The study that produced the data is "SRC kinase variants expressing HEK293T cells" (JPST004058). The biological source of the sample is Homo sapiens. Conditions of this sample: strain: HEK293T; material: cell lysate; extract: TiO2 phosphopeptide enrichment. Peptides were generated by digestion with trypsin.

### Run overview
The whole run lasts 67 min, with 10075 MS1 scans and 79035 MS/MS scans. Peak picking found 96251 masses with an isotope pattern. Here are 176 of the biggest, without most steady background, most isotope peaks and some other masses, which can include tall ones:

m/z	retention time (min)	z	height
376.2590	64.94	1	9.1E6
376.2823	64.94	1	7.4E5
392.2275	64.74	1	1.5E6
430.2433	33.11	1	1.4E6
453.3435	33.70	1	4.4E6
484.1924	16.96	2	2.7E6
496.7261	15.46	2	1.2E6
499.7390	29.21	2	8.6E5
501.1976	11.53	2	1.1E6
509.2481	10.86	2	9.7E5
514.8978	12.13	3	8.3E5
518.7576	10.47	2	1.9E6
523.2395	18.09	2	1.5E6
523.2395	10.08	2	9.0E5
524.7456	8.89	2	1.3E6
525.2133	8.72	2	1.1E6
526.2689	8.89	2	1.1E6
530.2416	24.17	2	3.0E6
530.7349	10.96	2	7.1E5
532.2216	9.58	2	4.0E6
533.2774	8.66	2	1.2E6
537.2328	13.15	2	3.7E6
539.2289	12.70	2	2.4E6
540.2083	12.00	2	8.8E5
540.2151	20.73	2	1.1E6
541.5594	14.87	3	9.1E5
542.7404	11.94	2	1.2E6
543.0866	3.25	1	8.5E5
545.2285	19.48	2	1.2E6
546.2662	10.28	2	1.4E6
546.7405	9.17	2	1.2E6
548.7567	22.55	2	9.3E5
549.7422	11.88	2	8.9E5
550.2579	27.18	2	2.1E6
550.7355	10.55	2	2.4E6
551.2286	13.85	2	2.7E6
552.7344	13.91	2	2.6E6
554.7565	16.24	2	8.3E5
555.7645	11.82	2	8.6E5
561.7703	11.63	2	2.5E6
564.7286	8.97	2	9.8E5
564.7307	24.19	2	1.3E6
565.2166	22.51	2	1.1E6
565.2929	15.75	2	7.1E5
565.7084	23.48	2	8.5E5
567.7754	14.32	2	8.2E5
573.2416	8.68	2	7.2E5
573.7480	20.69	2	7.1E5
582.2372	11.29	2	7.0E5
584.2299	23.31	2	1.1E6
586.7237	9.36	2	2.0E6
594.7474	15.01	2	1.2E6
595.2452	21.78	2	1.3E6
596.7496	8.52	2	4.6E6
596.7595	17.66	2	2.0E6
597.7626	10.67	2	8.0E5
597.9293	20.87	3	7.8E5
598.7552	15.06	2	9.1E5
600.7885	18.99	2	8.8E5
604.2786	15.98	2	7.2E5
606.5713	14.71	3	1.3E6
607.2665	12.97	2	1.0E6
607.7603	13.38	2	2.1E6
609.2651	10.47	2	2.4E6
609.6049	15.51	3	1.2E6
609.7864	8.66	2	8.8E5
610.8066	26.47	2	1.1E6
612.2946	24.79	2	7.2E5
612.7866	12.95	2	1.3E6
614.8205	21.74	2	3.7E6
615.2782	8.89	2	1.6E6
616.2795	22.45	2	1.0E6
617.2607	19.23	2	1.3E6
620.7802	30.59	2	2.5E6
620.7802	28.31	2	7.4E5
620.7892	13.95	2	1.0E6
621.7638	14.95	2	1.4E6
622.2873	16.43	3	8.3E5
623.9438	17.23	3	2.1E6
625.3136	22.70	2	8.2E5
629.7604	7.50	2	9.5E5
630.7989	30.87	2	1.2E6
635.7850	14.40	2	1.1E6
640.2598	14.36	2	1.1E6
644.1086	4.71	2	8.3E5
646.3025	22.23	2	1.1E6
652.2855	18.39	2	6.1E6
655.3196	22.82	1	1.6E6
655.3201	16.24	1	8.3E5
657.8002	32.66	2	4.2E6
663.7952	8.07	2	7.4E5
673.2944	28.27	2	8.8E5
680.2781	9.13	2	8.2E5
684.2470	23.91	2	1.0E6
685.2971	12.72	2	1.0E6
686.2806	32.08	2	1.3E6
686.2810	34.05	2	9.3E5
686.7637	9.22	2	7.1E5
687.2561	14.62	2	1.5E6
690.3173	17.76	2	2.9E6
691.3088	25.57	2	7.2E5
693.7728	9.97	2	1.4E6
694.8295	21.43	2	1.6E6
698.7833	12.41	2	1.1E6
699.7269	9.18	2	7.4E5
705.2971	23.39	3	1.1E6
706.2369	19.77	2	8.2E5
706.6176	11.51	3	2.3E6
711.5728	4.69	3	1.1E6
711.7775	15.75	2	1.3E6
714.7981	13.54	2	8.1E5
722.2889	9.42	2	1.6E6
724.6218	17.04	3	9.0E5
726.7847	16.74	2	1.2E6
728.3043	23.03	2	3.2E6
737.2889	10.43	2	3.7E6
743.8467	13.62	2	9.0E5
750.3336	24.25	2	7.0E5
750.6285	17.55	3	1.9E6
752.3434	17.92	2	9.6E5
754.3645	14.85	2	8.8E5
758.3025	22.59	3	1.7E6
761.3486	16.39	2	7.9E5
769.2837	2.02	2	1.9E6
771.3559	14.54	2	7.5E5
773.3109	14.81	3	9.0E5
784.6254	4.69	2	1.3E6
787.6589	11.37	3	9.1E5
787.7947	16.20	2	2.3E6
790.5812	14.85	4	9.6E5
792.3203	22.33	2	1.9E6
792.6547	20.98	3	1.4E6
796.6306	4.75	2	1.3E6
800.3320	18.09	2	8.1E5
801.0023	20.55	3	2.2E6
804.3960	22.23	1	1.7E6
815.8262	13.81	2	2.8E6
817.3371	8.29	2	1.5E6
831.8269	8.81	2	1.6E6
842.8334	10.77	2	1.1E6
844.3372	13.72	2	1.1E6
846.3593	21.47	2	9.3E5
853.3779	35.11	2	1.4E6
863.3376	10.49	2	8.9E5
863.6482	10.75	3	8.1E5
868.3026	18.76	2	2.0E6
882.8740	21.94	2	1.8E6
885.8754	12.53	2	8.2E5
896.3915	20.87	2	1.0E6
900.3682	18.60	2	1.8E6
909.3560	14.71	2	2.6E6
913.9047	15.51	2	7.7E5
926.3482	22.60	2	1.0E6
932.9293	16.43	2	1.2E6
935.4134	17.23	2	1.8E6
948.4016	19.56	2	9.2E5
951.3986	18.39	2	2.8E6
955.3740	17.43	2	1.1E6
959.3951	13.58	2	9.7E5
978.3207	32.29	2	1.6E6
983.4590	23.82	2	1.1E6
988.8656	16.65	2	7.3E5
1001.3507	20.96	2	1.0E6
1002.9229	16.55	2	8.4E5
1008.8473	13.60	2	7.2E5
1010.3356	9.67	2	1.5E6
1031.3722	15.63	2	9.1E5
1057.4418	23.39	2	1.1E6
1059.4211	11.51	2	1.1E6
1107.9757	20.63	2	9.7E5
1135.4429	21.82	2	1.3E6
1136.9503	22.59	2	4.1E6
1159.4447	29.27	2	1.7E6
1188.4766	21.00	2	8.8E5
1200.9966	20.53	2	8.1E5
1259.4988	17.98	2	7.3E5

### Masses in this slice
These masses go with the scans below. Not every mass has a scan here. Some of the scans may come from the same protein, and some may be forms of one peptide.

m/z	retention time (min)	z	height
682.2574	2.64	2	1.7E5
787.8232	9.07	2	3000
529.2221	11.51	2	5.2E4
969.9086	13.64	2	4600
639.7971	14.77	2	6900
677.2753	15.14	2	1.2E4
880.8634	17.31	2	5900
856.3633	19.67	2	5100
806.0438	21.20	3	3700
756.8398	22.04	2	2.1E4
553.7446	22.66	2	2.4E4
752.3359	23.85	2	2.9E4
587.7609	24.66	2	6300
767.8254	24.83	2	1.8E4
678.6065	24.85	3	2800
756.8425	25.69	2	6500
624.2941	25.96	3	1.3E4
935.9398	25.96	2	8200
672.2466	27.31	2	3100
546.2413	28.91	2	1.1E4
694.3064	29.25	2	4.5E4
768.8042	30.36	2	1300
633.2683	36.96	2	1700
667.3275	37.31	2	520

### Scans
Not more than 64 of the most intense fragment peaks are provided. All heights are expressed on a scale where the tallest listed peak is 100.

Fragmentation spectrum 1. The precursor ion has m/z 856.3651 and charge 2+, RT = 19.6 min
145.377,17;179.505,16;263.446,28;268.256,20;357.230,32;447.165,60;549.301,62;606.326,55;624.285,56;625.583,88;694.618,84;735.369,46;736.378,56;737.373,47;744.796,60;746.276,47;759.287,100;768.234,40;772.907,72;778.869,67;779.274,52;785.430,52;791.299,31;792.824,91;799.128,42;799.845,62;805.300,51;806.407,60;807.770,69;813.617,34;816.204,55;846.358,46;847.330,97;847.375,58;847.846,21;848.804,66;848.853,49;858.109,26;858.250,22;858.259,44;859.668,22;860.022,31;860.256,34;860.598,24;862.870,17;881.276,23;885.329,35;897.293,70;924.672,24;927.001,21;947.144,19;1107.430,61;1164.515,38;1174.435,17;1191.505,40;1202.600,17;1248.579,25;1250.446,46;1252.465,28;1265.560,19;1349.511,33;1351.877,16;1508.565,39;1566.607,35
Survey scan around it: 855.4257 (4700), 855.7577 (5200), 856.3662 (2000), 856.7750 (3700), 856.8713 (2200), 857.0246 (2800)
Best candidate: KFSVSGEGEGDATY(ph)GK, firm, 99%
Source protein: Green fluorescent protein (GFP, P42212, Aequorea victoria)
Fragment matches: y3 +Y(ph)GK at 447.165; y7 at 791.299; y12 at 1250.446; y13 +V at 1349.511; b5 at 549.301; b6 +G at 606.326; b7 +E at 735.369; b12 at 1164.515; b13 +T at 1265.560; b14 +Y(ph) at 1508.565; y15-NH3 at 1566.607; b13-H2O++ at 624.285; b14-NH3++ at 746.276; precursor-H2O++ at 847.375; precursor-NH3++ at 847.846

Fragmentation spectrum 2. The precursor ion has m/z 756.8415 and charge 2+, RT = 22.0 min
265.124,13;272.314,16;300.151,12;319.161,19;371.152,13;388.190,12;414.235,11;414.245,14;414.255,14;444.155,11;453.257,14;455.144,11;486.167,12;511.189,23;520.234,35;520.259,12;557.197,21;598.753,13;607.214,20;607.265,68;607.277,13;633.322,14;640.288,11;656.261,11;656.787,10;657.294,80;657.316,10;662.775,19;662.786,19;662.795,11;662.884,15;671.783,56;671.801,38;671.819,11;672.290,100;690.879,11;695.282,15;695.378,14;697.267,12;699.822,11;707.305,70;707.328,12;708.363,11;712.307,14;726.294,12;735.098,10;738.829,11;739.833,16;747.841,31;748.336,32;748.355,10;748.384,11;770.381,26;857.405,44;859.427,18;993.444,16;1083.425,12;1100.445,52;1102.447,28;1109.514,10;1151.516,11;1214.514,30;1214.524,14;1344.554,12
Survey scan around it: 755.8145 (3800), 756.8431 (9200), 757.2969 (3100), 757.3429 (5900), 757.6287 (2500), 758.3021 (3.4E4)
Best candidate: VAELY(ph)SIHNSGDK, firm, 99%
Source protein: Cytospin-A (SPECC1L, Q69YQ0)
Fragment matches: y3 +GDK at 319.161; y5 +NS at 520.234; y6 +H at 657.294; y7 +I at 770.381; y8 +S at 857.405; y9 +Y(ph) at 1100.445; y10++ +L at 607.265; y11++ +E at 671.783; y12++ +A at 707.305; b3 +VAE at 300.151; b5 +LY(ph) at 656.261; b8 +SIH at 993.444; y4-H2O at 388.190; y9-NH3 at 1083.425; y10-NH3++ at 598.753; y11-H2O++ at 662.786; precursor-H2O++ at 747.841; precursor-NH3++ at 748.336; internal-LY(ph)S at 444.155; internal-ELY(ph) at 486.167; internal-AELY(ph) at 557.197

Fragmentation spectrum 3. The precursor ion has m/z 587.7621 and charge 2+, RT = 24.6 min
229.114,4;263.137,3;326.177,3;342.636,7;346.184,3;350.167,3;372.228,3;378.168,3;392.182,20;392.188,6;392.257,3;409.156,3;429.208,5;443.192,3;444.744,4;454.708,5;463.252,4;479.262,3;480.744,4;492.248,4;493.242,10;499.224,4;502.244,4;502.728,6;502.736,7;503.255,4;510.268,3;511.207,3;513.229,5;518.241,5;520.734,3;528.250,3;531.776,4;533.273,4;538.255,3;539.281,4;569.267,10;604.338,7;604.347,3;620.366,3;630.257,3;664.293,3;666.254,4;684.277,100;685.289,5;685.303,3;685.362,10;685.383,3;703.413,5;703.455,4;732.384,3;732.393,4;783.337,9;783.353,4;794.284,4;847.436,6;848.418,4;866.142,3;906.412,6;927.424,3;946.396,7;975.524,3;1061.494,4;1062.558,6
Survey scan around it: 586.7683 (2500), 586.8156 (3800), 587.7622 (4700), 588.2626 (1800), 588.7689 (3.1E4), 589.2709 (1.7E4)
Best candidate: LDYVPSSAS(ph)R, tentative, 45%; LDYVPSS(ph)ASR, speculative, 30%; LDYVPS(ph)SASR, speculative, 15%
Same sequence; the site is what is uncertain.
Source protein: Protein FAM83H (FAM83H, Q6ZRV2)
Fragment matches (best match): y6 at 684.277; y6++ at 342.636; y7 +V at 783.337; y8 +Y at 946.396; b2 +LD at 229.114; b3 +Y at 392.182; y6-H2O at 666.254; y7-H3PO4 at 685.362; y8-H3PO4 at 848.418; internal-YV at 263.137

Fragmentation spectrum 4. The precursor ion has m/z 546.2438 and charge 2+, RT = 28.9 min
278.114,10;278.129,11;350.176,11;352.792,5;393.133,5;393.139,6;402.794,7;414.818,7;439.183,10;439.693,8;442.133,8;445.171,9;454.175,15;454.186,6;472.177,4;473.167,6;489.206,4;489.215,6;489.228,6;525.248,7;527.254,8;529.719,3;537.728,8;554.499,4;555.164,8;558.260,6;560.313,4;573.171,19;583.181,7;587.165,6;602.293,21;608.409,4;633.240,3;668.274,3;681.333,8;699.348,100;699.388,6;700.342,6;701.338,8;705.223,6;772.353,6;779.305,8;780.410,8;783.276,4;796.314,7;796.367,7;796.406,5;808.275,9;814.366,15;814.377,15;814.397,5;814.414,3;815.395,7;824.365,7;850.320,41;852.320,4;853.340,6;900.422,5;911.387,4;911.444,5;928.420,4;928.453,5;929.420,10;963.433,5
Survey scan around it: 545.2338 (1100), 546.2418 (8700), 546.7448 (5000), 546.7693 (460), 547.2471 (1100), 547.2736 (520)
Best candidate: YNDPIY(ph)VK, firm, 99%
Source protein: AP-2 complex subunit beta (AP2B1, P63010) (or a close relative)
Fragment matches: y3 +Y(ph)VK at 489.215; y4 +I at 602.293; y5 +P at 699.348; y5++ at 350.176; y6 +D at 814.377; y7 +N at 928.420; b2 +YN at 278.114; b3 +D at 393.139; y6-H2O at 796.367; y7-NH3 at 911.387; b4-H2O at 472.177; b4-NH3 at 473.167; precursor-NH3++ at 537.728; internal-PIY(ph) at 454.175

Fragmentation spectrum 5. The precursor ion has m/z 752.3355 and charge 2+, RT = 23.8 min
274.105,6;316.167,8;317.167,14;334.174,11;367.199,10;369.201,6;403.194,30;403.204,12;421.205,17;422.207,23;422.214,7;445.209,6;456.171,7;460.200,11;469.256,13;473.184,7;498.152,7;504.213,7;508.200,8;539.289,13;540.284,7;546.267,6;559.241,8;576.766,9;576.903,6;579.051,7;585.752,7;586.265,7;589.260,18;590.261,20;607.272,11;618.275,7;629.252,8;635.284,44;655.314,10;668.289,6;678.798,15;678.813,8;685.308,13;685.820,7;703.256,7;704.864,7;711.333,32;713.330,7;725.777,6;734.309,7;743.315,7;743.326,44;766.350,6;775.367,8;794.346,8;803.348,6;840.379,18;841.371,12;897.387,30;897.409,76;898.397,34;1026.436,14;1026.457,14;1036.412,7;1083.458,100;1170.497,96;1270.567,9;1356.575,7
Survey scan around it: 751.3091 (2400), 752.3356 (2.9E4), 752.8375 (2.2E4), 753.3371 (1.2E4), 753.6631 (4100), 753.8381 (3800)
Best candidate: FSVSGEGEGDATYGK, firm, 99%
Source protein: Green fluorescent protein (GFP, P42212, Aequorea victoria)
Fragment matches: y3 +YGK at 367.199; y5 +AT at 539.289; y7 +GD at 711.333; y8 +E at 840.379; y9 +G at 897.387; y10 +E at 1026.436; y11 +G at 1083.458; y12 +S at 1170.497; y12++ at 585.752; y13++ +V at 635.284; y14 +S at 1356.575; y14++ at 678.798; b3 +FSV at 334.174; b4 +S at 421.205; b6 +GE at 607.272; b11 at 1036.412; b3-H2O at 316.167; b4-H2O at 403.194; b6-H2O at 589.260; precursor-H2O++ at 743.326; internal-SGE at 274.105; y9 M+1 at 898.397

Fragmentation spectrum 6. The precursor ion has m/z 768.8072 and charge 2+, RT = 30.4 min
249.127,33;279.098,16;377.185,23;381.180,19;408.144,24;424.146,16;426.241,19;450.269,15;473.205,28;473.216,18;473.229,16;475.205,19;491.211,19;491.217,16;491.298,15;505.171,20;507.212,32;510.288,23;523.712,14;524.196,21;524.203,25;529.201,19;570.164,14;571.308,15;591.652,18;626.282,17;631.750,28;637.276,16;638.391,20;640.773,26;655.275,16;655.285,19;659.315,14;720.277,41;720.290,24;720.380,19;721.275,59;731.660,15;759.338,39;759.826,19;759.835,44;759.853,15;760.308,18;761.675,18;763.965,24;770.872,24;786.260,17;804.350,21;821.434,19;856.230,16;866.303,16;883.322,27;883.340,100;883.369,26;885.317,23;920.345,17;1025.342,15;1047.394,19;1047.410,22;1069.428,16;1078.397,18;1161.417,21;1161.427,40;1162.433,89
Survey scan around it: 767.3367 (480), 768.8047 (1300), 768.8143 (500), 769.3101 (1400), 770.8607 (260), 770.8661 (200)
Best candidate: EFVDYYY(ph)STNR, good, 90%
Source protein: Lysine-specific demethylase PHF2 (PHF2, O75151)
Fragment matches: y5 at 720.277; y6 +Y at 883.340; y7++ +Y at 523.712; y8 +D at 1161.427; b4 at 491.211; y6-NH3 at 866.303; b4-H2O at 473.205; a2 at 249.127; precursor-NH3++ at 760.308; internal-YYY(ph) at 570.164

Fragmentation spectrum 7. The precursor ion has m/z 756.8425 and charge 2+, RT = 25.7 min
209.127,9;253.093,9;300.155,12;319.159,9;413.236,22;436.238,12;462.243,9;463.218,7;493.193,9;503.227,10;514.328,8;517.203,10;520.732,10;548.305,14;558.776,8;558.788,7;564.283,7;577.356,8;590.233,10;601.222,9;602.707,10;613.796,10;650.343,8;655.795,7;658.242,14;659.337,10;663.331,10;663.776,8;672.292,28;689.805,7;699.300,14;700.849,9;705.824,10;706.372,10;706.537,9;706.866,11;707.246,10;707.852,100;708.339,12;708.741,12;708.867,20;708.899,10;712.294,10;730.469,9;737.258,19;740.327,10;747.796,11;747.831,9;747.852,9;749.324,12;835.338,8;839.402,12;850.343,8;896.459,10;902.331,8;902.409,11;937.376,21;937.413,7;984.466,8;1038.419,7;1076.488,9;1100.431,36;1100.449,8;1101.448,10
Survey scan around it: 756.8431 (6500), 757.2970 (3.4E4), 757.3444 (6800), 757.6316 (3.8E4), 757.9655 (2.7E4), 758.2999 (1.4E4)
The same precursor as scan 2, but 4 min later. A modification may sit on another residue here, which would move the fragments between the two sites. The peaks in common include scan 2's b3, y3 and y9.
Best candidate: VAELYSIHNS(ph)GDK, firm, 99%
Source protein: Cytospin-A (SPECC1L, Q69YQ0)
Fragment matches: y3 +GDK at 319.159; y6 +HNS(ph) at 737.258; y7 +I at 850.343; y8 +S at 937.376; y9 +Y at 1100.449; b3 +VAE at 300.155; b4 +L at 413.236; b6 +YS at 663.331; y8-H3PO4 at 839.402; precursor-H3PO4++ at 707.852; precursor-H2O++ at 747.831; y9 M+1 at 1101.448

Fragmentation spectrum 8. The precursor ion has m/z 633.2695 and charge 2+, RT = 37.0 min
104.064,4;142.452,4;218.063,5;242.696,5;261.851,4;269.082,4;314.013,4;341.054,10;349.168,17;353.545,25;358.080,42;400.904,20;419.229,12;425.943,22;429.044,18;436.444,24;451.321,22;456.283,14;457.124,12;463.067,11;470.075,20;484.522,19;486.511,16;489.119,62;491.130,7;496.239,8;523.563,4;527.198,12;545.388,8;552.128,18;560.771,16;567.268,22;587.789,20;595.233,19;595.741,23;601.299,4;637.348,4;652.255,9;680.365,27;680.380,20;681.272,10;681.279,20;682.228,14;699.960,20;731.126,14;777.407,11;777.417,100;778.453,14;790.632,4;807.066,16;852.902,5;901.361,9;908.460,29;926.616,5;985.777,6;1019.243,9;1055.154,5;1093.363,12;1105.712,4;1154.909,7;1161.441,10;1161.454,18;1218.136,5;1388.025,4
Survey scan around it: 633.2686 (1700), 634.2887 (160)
Best candidate: NY(ph)MPLAFSDK, firm, 99%
Source protein: Dynactin subunit 4 (DCTN4, Q9UJW0)
Fragment matches: y3 +SDK at 349.168; y4 +F at 496.239; y5 +A at 567.268; y6 +L at 680.365; y7 +P at 777.417; y8 +M at 908.460; b2 +NY(ph) at 358.080; b3 +M at 489.119; b2-NH3 at 341.054; b5-NH3 at 682.228; internal-LAFS at 419.229

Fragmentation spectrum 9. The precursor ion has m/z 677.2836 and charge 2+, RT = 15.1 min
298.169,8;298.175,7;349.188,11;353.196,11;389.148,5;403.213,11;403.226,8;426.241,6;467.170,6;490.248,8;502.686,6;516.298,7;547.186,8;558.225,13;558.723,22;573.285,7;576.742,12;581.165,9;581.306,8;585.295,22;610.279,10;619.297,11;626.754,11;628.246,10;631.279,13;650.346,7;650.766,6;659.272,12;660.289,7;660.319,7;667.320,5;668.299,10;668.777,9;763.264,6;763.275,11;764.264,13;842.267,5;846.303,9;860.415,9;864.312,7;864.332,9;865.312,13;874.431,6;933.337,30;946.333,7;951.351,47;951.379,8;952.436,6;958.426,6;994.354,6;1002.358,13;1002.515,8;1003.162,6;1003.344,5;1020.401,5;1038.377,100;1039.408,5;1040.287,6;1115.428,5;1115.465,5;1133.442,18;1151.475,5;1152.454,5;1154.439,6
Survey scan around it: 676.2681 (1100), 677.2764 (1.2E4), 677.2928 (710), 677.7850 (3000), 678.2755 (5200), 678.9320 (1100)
Best candidate: TTISSTSEY(ph)ER, firm, 99%
Source protein: Transcription factor TFIIIB component B'' homolog (BDP1, A6H8Y1)
Fragment matches: y3 +Y(ph)ER at 547.186; y5 +SE at 763.264; y6 +T at 864.312; y7 +S at 951.351; y8 +S at 1038.377; y9 +I at 1151.475; y10++ +T at 626.754; b4 at 403.213; b5 +S at 490.248; y6-H2O at 846.303; y7-H2O at 933.337; y7-H2O++ at 467.170; y9-H2O at 1133.442; b3-H2O at 298.175; b6-H2O at 573.285; b7-H2O at 660.319; precursor-NH3++ at 668.777

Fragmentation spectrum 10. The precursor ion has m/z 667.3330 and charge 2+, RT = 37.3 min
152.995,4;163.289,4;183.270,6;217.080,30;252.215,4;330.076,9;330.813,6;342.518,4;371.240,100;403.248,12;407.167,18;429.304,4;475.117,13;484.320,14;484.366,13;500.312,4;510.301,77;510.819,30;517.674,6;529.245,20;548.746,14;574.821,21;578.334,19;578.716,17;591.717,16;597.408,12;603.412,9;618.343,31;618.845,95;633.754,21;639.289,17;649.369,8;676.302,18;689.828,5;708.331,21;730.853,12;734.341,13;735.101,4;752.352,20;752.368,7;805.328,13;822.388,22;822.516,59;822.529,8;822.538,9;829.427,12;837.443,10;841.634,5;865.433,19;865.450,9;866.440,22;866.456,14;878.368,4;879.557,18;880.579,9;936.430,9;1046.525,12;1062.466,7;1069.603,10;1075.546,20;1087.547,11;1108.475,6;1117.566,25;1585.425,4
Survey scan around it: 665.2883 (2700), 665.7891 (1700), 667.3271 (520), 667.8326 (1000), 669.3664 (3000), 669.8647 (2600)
Best candidate: SEAS(ph)GPQLLPVR, firm, 99%
Source protein: NAD kinase 2, mitochondrial (NADK2, Q4G0N4)
Fragment matches: y3 +PVR at 371.240; y4 +L at 484.320; y5 +L at 597.408; y7 +PQ at 822.516; y8 +G at 879.557; y9 +S(ph) at 1046.525; y10 +A at 1117.566; b2 +SE at 217.080; y7-NH3++ at 403.248; y10-H3PO4++ at 510.301; y11-H3PO4++ at 574.821; b8-H3PO4 at 752.352; b9-H3PO4 at 865.433; precursor-H3PO4++ at 618.343

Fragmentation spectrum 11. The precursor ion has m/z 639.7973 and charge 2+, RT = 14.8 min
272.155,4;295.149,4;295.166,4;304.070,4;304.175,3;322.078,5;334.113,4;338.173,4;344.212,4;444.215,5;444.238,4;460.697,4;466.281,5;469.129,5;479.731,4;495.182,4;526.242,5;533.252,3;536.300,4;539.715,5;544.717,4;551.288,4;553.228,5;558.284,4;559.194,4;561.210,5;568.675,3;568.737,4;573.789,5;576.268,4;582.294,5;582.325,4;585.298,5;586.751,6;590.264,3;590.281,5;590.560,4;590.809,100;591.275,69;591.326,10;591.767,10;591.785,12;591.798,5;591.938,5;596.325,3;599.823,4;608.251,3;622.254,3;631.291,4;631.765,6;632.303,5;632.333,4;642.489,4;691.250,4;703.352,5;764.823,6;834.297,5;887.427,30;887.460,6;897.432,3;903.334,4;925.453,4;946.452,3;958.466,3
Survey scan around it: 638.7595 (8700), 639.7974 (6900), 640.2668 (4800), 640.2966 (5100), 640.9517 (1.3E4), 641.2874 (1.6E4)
Best candidate: RQLS(ph)EEPSPR, tentative, 45%; RQLSEEPS(ph)PR, speculative, 15%
Same sequence; the site is what is uncertain.
Source protein: Ankyrin repeat domain-containing protein SOWAHA (SOWAHA, Q2M3V2), if the peptide is right
Fragment matches (best match): y5 at 585.298; b7++ at 460.697; y9-NH3++ at 553.228; b5-H3PO4 at 596.325; precursor-H3PO4++ at 590.809; precursor-NH3++ at 631.291

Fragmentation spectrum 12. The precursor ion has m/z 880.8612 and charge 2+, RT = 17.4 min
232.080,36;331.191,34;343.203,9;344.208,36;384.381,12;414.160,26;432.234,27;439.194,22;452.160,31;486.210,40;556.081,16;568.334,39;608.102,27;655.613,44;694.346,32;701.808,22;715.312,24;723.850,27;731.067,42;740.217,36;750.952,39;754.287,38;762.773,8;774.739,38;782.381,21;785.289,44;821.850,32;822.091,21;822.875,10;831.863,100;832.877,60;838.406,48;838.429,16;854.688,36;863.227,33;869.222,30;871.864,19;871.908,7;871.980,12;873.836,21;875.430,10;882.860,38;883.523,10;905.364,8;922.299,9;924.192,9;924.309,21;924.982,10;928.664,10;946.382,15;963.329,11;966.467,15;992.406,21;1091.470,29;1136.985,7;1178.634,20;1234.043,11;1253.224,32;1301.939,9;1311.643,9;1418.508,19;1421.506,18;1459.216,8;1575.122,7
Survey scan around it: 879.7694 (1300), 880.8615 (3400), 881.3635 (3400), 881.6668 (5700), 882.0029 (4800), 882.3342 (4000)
Best candidate: S(ph)EAAGSPDQGSTYSPAR, fair, 65%; SEAAGS(ph)PDQGSTYSPAR, speculative, 25%
Same sequence; the site is what is uncertain.
Source protein: Chloride channel CLIC-like protein 1 (CLCC1, Q96S66)
Fragment matches (best match): y3 +PAR at 343.203; y6 +TYS at 694.346; y8 +GS at 838.406; y9 +Q at 966.467; b14 at 1418.508; precursor-H3PO4++ at 831.863; precursor-H2O++ at 871.864

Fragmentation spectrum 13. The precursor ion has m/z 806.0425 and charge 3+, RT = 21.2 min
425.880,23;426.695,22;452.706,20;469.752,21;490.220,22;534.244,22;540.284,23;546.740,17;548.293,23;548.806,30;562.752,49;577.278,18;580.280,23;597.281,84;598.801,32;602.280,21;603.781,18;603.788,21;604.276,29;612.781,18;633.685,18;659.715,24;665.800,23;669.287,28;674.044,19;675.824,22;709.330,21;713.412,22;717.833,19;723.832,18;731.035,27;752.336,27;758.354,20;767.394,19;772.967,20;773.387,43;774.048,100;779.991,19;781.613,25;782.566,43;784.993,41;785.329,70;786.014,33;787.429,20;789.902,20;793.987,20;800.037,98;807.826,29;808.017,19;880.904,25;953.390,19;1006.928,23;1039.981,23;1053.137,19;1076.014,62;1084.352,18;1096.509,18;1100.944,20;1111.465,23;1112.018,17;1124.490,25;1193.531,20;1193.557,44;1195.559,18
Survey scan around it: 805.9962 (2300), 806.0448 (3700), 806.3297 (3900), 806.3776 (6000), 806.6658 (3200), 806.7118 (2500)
Best candidate: EHASIDAQSGAGVPNPSTSAS(ph)PKK, tentative, 50%; EHASIDAQSGAGVPNPSTS(ph)ASPKK, speculative, 15%; EHASIDAQSGAGVPNPS(ph)TSASPKK, speculative, 15%; EHASIDAQSGAGVPNPST(ph)SASPKK, speculative, 5%
Same sequence; the site is what is uncertain.
Source protein: NAD-dependent protein deacetylase sirtuin-2 (SIRT2, Q8IXJ6)
Fragment matches (best match): y10 at 1096.509; y11 +P at 1193.557; y11++ at 597.281; y21++ at 1039.981; b8++ at 426.695; b11++ +SGA at 534.244; b12 +G at 1124.490; b12++ at 562.752; b15++ +VPN at 717.833; y8-H3PO4 at 787.429; y11-H3PO4++ at 548.293; b13-NH3++ at 603.781; b15-NH3++ at 709.330; precursor-H3PO4+++ at 773.387; precursor-H2O+++ at 800.037

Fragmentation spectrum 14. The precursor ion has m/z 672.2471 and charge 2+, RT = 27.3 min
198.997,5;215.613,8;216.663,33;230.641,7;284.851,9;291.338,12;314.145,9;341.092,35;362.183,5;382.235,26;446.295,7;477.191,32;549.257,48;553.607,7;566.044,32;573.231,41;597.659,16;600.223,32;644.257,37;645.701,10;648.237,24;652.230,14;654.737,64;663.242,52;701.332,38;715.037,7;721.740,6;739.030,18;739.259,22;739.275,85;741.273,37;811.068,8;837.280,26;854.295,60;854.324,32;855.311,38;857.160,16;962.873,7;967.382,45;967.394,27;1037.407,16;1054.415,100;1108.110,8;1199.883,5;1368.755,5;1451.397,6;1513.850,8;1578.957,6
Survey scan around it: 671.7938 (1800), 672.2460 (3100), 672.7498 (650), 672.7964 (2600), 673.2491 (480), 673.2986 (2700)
Best candidate: EC(cam)SLDSDY(ph)FK, firm, 99%
Source protein: Ubiquitin conjugation factor E4 B (UBE4B, O95155)
Fragment matches: y4 at 652.230; y5 +S at 739.275; y6 +D at 854.295; y7 +L at 967.382; y8 +S at 1054.415; y6-NH3 at 837.280; precursor-H2O++ at 663.242

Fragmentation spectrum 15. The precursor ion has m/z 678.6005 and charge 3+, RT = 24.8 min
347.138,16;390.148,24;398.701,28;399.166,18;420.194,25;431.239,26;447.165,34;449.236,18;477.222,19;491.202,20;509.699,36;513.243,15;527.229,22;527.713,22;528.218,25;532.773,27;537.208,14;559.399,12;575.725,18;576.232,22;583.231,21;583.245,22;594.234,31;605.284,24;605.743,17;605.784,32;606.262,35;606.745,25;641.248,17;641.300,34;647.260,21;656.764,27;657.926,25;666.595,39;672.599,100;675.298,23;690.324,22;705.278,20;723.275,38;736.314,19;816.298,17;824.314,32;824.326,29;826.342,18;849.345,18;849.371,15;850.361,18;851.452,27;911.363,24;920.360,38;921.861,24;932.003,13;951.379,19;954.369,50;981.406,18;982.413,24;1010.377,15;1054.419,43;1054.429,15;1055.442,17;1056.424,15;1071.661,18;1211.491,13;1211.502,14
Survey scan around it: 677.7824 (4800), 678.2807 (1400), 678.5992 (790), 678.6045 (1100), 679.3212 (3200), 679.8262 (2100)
Best candidate: GHPAGGEENMTETDAFY(ph)K, firm, 99%
Source protein: Caspase-6 (CASP6, P55212)
Fragment matches: y2 +Y(ph)K at 390.148; y3 +F at 537.208; y5 +DA at 723.275; y6 +T at 824.326; y8 +TE at 1054.419; y8++ at 527.713; y16++ at 920.360; b5 at 420.194; b6 +G at 477.222; b7 +E at 606.262; b9 +EN at 849.345; b12++ +MTE at 605.743; y5-H2O at 705.278; y10-H2O++ at 641.248; y16-H2O++ at 911.363; b13-H2O++ at 647.260; precursor-H2O+++ at 672.599; internal-NMT at 347.138; y8++ M+1 at 528.218

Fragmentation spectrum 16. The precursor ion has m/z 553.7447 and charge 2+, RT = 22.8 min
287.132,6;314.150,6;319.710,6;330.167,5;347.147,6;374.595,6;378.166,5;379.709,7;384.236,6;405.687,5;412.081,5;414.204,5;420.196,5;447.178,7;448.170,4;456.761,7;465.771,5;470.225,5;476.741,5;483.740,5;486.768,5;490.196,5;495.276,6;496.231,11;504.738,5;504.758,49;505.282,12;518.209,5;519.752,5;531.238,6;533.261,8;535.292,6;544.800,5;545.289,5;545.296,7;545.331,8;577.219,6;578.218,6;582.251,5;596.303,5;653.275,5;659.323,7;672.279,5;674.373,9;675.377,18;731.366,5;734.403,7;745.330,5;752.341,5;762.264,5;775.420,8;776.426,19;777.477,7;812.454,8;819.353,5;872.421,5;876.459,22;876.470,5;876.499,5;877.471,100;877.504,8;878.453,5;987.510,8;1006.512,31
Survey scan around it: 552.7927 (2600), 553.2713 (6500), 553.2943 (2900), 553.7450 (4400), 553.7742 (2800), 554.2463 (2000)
Best candidate: not identified
Seems to contain ions of: VETTEDLVAK [z=2] - b3 at 330.167; y5 at 545.331; y6 at 674.373; y7 at 775.420; y8 at 876.470

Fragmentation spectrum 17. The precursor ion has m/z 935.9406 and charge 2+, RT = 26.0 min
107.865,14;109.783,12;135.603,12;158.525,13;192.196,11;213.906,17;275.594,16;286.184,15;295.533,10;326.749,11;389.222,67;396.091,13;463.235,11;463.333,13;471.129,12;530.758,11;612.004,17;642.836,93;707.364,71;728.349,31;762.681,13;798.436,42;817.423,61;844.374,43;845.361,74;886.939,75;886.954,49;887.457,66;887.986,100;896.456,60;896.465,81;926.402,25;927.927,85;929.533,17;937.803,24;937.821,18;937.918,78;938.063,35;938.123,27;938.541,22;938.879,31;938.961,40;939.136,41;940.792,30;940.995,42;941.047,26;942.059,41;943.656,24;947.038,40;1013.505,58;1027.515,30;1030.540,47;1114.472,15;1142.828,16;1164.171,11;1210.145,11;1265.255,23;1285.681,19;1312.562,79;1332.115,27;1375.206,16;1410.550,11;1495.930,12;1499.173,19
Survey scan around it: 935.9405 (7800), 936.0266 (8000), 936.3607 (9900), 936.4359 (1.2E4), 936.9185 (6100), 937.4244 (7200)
Best candidate: Y(ph)TLETRPNQEGIDVR, good, 90%
Source protein: Insulin-degrading enzyme (IDE, P14735)
Fragment matches: y3 +DVR at 389.222; y9 at 1027.515; y11++ +TR at 642.836; y12++ +E at 707.364; b6 at 844.374; b10 at 1312.562; precursor-H3PO4++ at 886.954; precursor-H3PO4++ M+1 at 887.457

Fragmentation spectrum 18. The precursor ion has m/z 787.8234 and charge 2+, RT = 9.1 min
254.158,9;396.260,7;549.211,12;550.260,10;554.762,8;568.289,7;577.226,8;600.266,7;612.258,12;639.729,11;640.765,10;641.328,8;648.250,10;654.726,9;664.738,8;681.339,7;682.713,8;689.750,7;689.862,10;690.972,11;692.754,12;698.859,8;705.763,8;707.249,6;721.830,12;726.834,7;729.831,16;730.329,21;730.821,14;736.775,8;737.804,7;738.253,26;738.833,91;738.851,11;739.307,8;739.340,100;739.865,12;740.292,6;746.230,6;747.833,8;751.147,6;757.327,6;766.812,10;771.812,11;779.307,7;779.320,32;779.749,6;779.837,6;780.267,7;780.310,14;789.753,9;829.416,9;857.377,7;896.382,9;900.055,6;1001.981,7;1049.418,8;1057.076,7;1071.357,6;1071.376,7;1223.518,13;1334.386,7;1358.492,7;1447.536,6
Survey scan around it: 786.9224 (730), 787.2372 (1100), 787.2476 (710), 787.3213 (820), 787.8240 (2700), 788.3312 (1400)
Best candidate: RPS(ph)ASS(ph)PNNNTAAK, speculative, 25%; RPSAS(ph)S(ph)PNNNTAAK, speculative, 25%; RPS(ph)AS(ph)SPNNNTAAK, speculative, 10%
Same sequence; the site is what is uncertain.
Source protein: Lysine-specific demethylase PHF2 (PHF2, O75151), if the peptide is right
Fragment matches (best match): y8 at 829.416; b2 +RP at 254.158; b6 at 746.230; b9 +PNN at 1071.357; y12-H3PO4 at 1223.518; y12-H3PO4++ at 612.258; b6-H3PO4 at 648.250; b13-H2O++ at 705.763; precursor-H3PO4++ at 738.833; precursor-NH3++ at 779.307; precursor-H3PO4++ M+1 at 739.340

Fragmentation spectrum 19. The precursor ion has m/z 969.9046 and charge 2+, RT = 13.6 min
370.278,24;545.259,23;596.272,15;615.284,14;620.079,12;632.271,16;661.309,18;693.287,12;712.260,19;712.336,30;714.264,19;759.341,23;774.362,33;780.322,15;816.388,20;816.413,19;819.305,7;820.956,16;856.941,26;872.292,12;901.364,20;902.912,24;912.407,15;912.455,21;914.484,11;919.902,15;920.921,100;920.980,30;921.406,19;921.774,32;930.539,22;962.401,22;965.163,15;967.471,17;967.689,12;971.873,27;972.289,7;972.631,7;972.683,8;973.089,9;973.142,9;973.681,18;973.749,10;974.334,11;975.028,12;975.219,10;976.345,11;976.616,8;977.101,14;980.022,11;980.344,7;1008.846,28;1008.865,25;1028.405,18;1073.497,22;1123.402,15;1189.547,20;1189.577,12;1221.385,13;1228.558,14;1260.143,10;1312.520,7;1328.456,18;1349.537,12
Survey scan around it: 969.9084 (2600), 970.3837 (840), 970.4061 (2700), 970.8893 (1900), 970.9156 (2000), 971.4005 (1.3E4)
Best candidate: KEEASS(ph)PGAGEGPAEEGTR, tentative, 50%; KEEAS(ph)SPGAGEGPAEEGTR, speculative, 5%
Same sequence; the site is what is uncertain.
Source protein: Protein FAM83H (FAM83H, Q6ZRV2), if the peptide is right
Fragment matches (best match): y8 at 816.388; y11 +AGE at 1073.497; b5 at 545.259; b6 +S(ph) at 712.260; precursor-H3PO4++ at 920.921

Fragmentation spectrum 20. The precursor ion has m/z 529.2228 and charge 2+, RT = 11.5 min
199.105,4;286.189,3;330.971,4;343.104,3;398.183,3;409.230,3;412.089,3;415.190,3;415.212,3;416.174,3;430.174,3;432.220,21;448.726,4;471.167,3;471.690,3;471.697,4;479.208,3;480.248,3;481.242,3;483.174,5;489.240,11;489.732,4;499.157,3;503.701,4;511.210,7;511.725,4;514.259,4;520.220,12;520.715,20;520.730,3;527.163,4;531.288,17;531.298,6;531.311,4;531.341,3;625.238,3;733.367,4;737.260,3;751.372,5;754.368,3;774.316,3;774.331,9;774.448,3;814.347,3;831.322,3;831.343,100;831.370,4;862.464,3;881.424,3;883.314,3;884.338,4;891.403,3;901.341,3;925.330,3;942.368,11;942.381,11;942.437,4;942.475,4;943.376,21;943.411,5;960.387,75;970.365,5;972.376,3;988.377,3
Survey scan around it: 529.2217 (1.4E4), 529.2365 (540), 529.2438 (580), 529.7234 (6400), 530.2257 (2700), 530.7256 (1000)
Best candidate: PEGY(ph)VQER, firm, 99%
Source protein: Green fluorescent protein (GFP, P42212, Aequorea victoria)
Fragment matches: y3 +QER at 432.220; y4 +V at 531.288; y5 +Y(ph) at 774.316; y6 +G at 831.343; y6++ at 416.174; y7 +E at 960.387; b4 at 527.163; b7 +VQE at 883.314; y3-NH3 at 415.190; y4-NH3 at 514.259; y7-H2O at 942.368; y7-H2O++ at 471.690; b6-NH3 at 737.260; a2 at 199.105; a4 at 499.157; precursor-H2O++ at 520.220; precursor-NH3++ at 520.715; internal-Y(ph)V at 343.104; internal-Y(ph)VQ at 471.167

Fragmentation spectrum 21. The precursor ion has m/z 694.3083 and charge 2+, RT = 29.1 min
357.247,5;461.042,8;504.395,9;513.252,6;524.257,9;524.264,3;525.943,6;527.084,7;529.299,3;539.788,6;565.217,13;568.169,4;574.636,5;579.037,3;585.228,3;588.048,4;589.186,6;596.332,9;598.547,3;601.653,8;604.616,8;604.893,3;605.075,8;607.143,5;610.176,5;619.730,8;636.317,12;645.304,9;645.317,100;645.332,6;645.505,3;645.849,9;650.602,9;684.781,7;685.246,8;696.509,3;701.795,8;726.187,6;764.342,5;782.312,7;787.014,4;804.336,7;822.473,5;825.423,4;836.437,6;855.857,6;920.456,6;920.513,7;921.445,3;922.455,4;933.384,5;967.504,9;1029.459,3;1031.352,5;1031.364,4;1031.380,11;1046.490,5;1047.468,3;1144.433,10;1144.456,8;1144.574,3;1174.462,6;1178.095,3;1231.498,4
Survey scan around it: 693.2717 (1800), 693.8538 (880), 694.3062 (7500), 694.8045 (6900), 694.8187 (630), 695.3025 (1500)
Best candidate: RGSS(ph)PGS(ph)LEIPK, fair, 70%; RGS(ph)SPGS(ph)LEIPK, speculative, 25%
Same sequence; the site is what is uncertain.
Source protein: Ral GTPase-activating protein subunit alpha-1 (RALGAPA1, Q6GYQ0)
Fragment matches (best match): y3 +IPK at 357.247; y8 at 920.456; y10 +SS(ph) at 1174.462; y11 +G at 1231.498; b5 at 565.217; b9 at 1031.364; b10 +I at 1144.433; y8-H3PO4 at 822.473; b6-H3PO4 at 524.257; b8-H3PO4 at 804.336; b9-H3PO4 at 933.384; precursor-H3PO4++ at 645.317

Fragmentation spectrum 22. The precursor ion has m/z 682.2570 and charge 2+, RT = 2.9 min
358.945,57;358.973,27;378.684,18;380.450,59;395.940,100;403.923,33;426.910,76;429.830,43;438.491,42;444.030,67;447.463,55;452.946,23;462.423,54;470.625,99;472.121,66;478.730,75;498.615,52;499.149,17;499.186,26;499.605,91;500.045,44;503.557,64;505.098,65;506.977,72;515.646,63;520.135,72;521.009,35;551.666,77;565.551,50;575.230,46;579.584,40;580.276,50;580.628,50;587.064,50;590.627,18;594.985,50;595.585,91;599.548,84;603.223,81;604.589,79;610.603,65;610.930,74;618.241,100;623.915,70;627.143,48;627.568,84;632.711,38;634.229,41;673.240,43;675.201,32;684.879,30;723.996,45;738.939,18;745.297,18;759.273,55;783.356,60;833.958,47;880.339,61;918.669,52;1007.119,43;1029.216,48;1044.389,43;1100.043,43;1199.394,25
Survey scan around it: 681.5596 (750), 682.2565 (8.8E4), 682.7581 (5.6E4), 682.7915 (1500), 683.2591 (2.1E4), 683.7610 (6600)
Best candidate: not identified

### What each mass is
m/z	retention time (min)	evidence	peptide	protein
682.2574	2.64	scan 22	unknown	-
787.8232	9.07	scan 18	RPS(ph)ASS(ph)PNNNTAAK (only a guess)	PHF2, if the peptide is right
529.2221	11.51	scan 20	PEGY(ph)VQER	GFP
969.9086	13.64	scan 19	KEEASS(ph)PGAGEGPAEEGTR (uncertain)	FAM83H, if the peptide is right
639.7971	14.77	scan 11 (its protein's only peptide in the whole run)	RQLS(ph)EEPSPR (only a guess)	SOWAHA, if the peptide is right (rests on one peptide)
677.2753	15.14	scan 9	TTISSTSEY(ph)ER	BDP1
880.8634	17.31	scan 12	S(ph)EAAGSPDQGSTYSPAR (site uncertain)	CLCC1
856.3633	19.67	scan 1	KFSVSGEGEGDATY(ph)GK	GFP
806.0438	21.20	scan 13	EHASIDAQSGAGVPNPSTSAS(ph)PKK (site uncertain)	SIRT2
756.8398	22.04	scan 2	VAELY(ph)SIHNSGDK	SPECC1L
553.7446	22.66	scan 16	unknown	-
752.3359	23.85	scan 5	FSVSGEGEGDATYGK	GFP
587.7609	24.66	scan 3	LDYVPSSAS(ph)R (site uncertain)	FAM83H
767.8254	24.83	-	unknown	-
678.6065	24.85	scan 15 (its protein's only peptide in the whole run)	GHPAGGEENMTETDAFY(ph)K	CASP6 (rests on one peptide)
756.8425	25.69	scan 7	VAELYSIHNS(ph)GDK	SPECC1L
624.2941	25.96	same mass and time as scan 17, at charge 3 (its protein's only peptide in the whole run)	Y(ph)TLETRPNQEGIDVR	IDE (rests on one peptide)
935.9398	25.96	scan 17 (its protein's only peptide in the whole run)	Y(ph)TLETRPNQEGIDVR	IDE (rests on one peptide)
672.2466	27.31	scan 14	EC(cam)SLDSDY(ph)FK	UBE4B
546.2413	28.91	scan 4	YNDPIY(ph)VK	AP2B1 (or a close relative)
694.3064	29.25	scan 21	RGSS(ph)PGS(ph)LEIPK (site uncertain)	RALGAPA1
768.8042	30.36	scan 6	EFVDYYY(ph)STNR	PHF2
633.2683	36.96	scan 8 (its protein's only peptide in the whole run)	NY(ph)MPLAFSDK	DCTN4 (rests on one peptide)
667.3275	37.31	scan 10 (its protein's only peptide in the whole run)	SEAS(ph)GPQLLPVR	NADK2 (rests on one peptide)

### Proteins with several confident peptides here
- Scans 1, 5 and 20: 3 peptides of Green fluorescent protein (GFP, P42212, Aequorea victoria). These scans cover residues 26-41 and 89-96 of its 238 residues.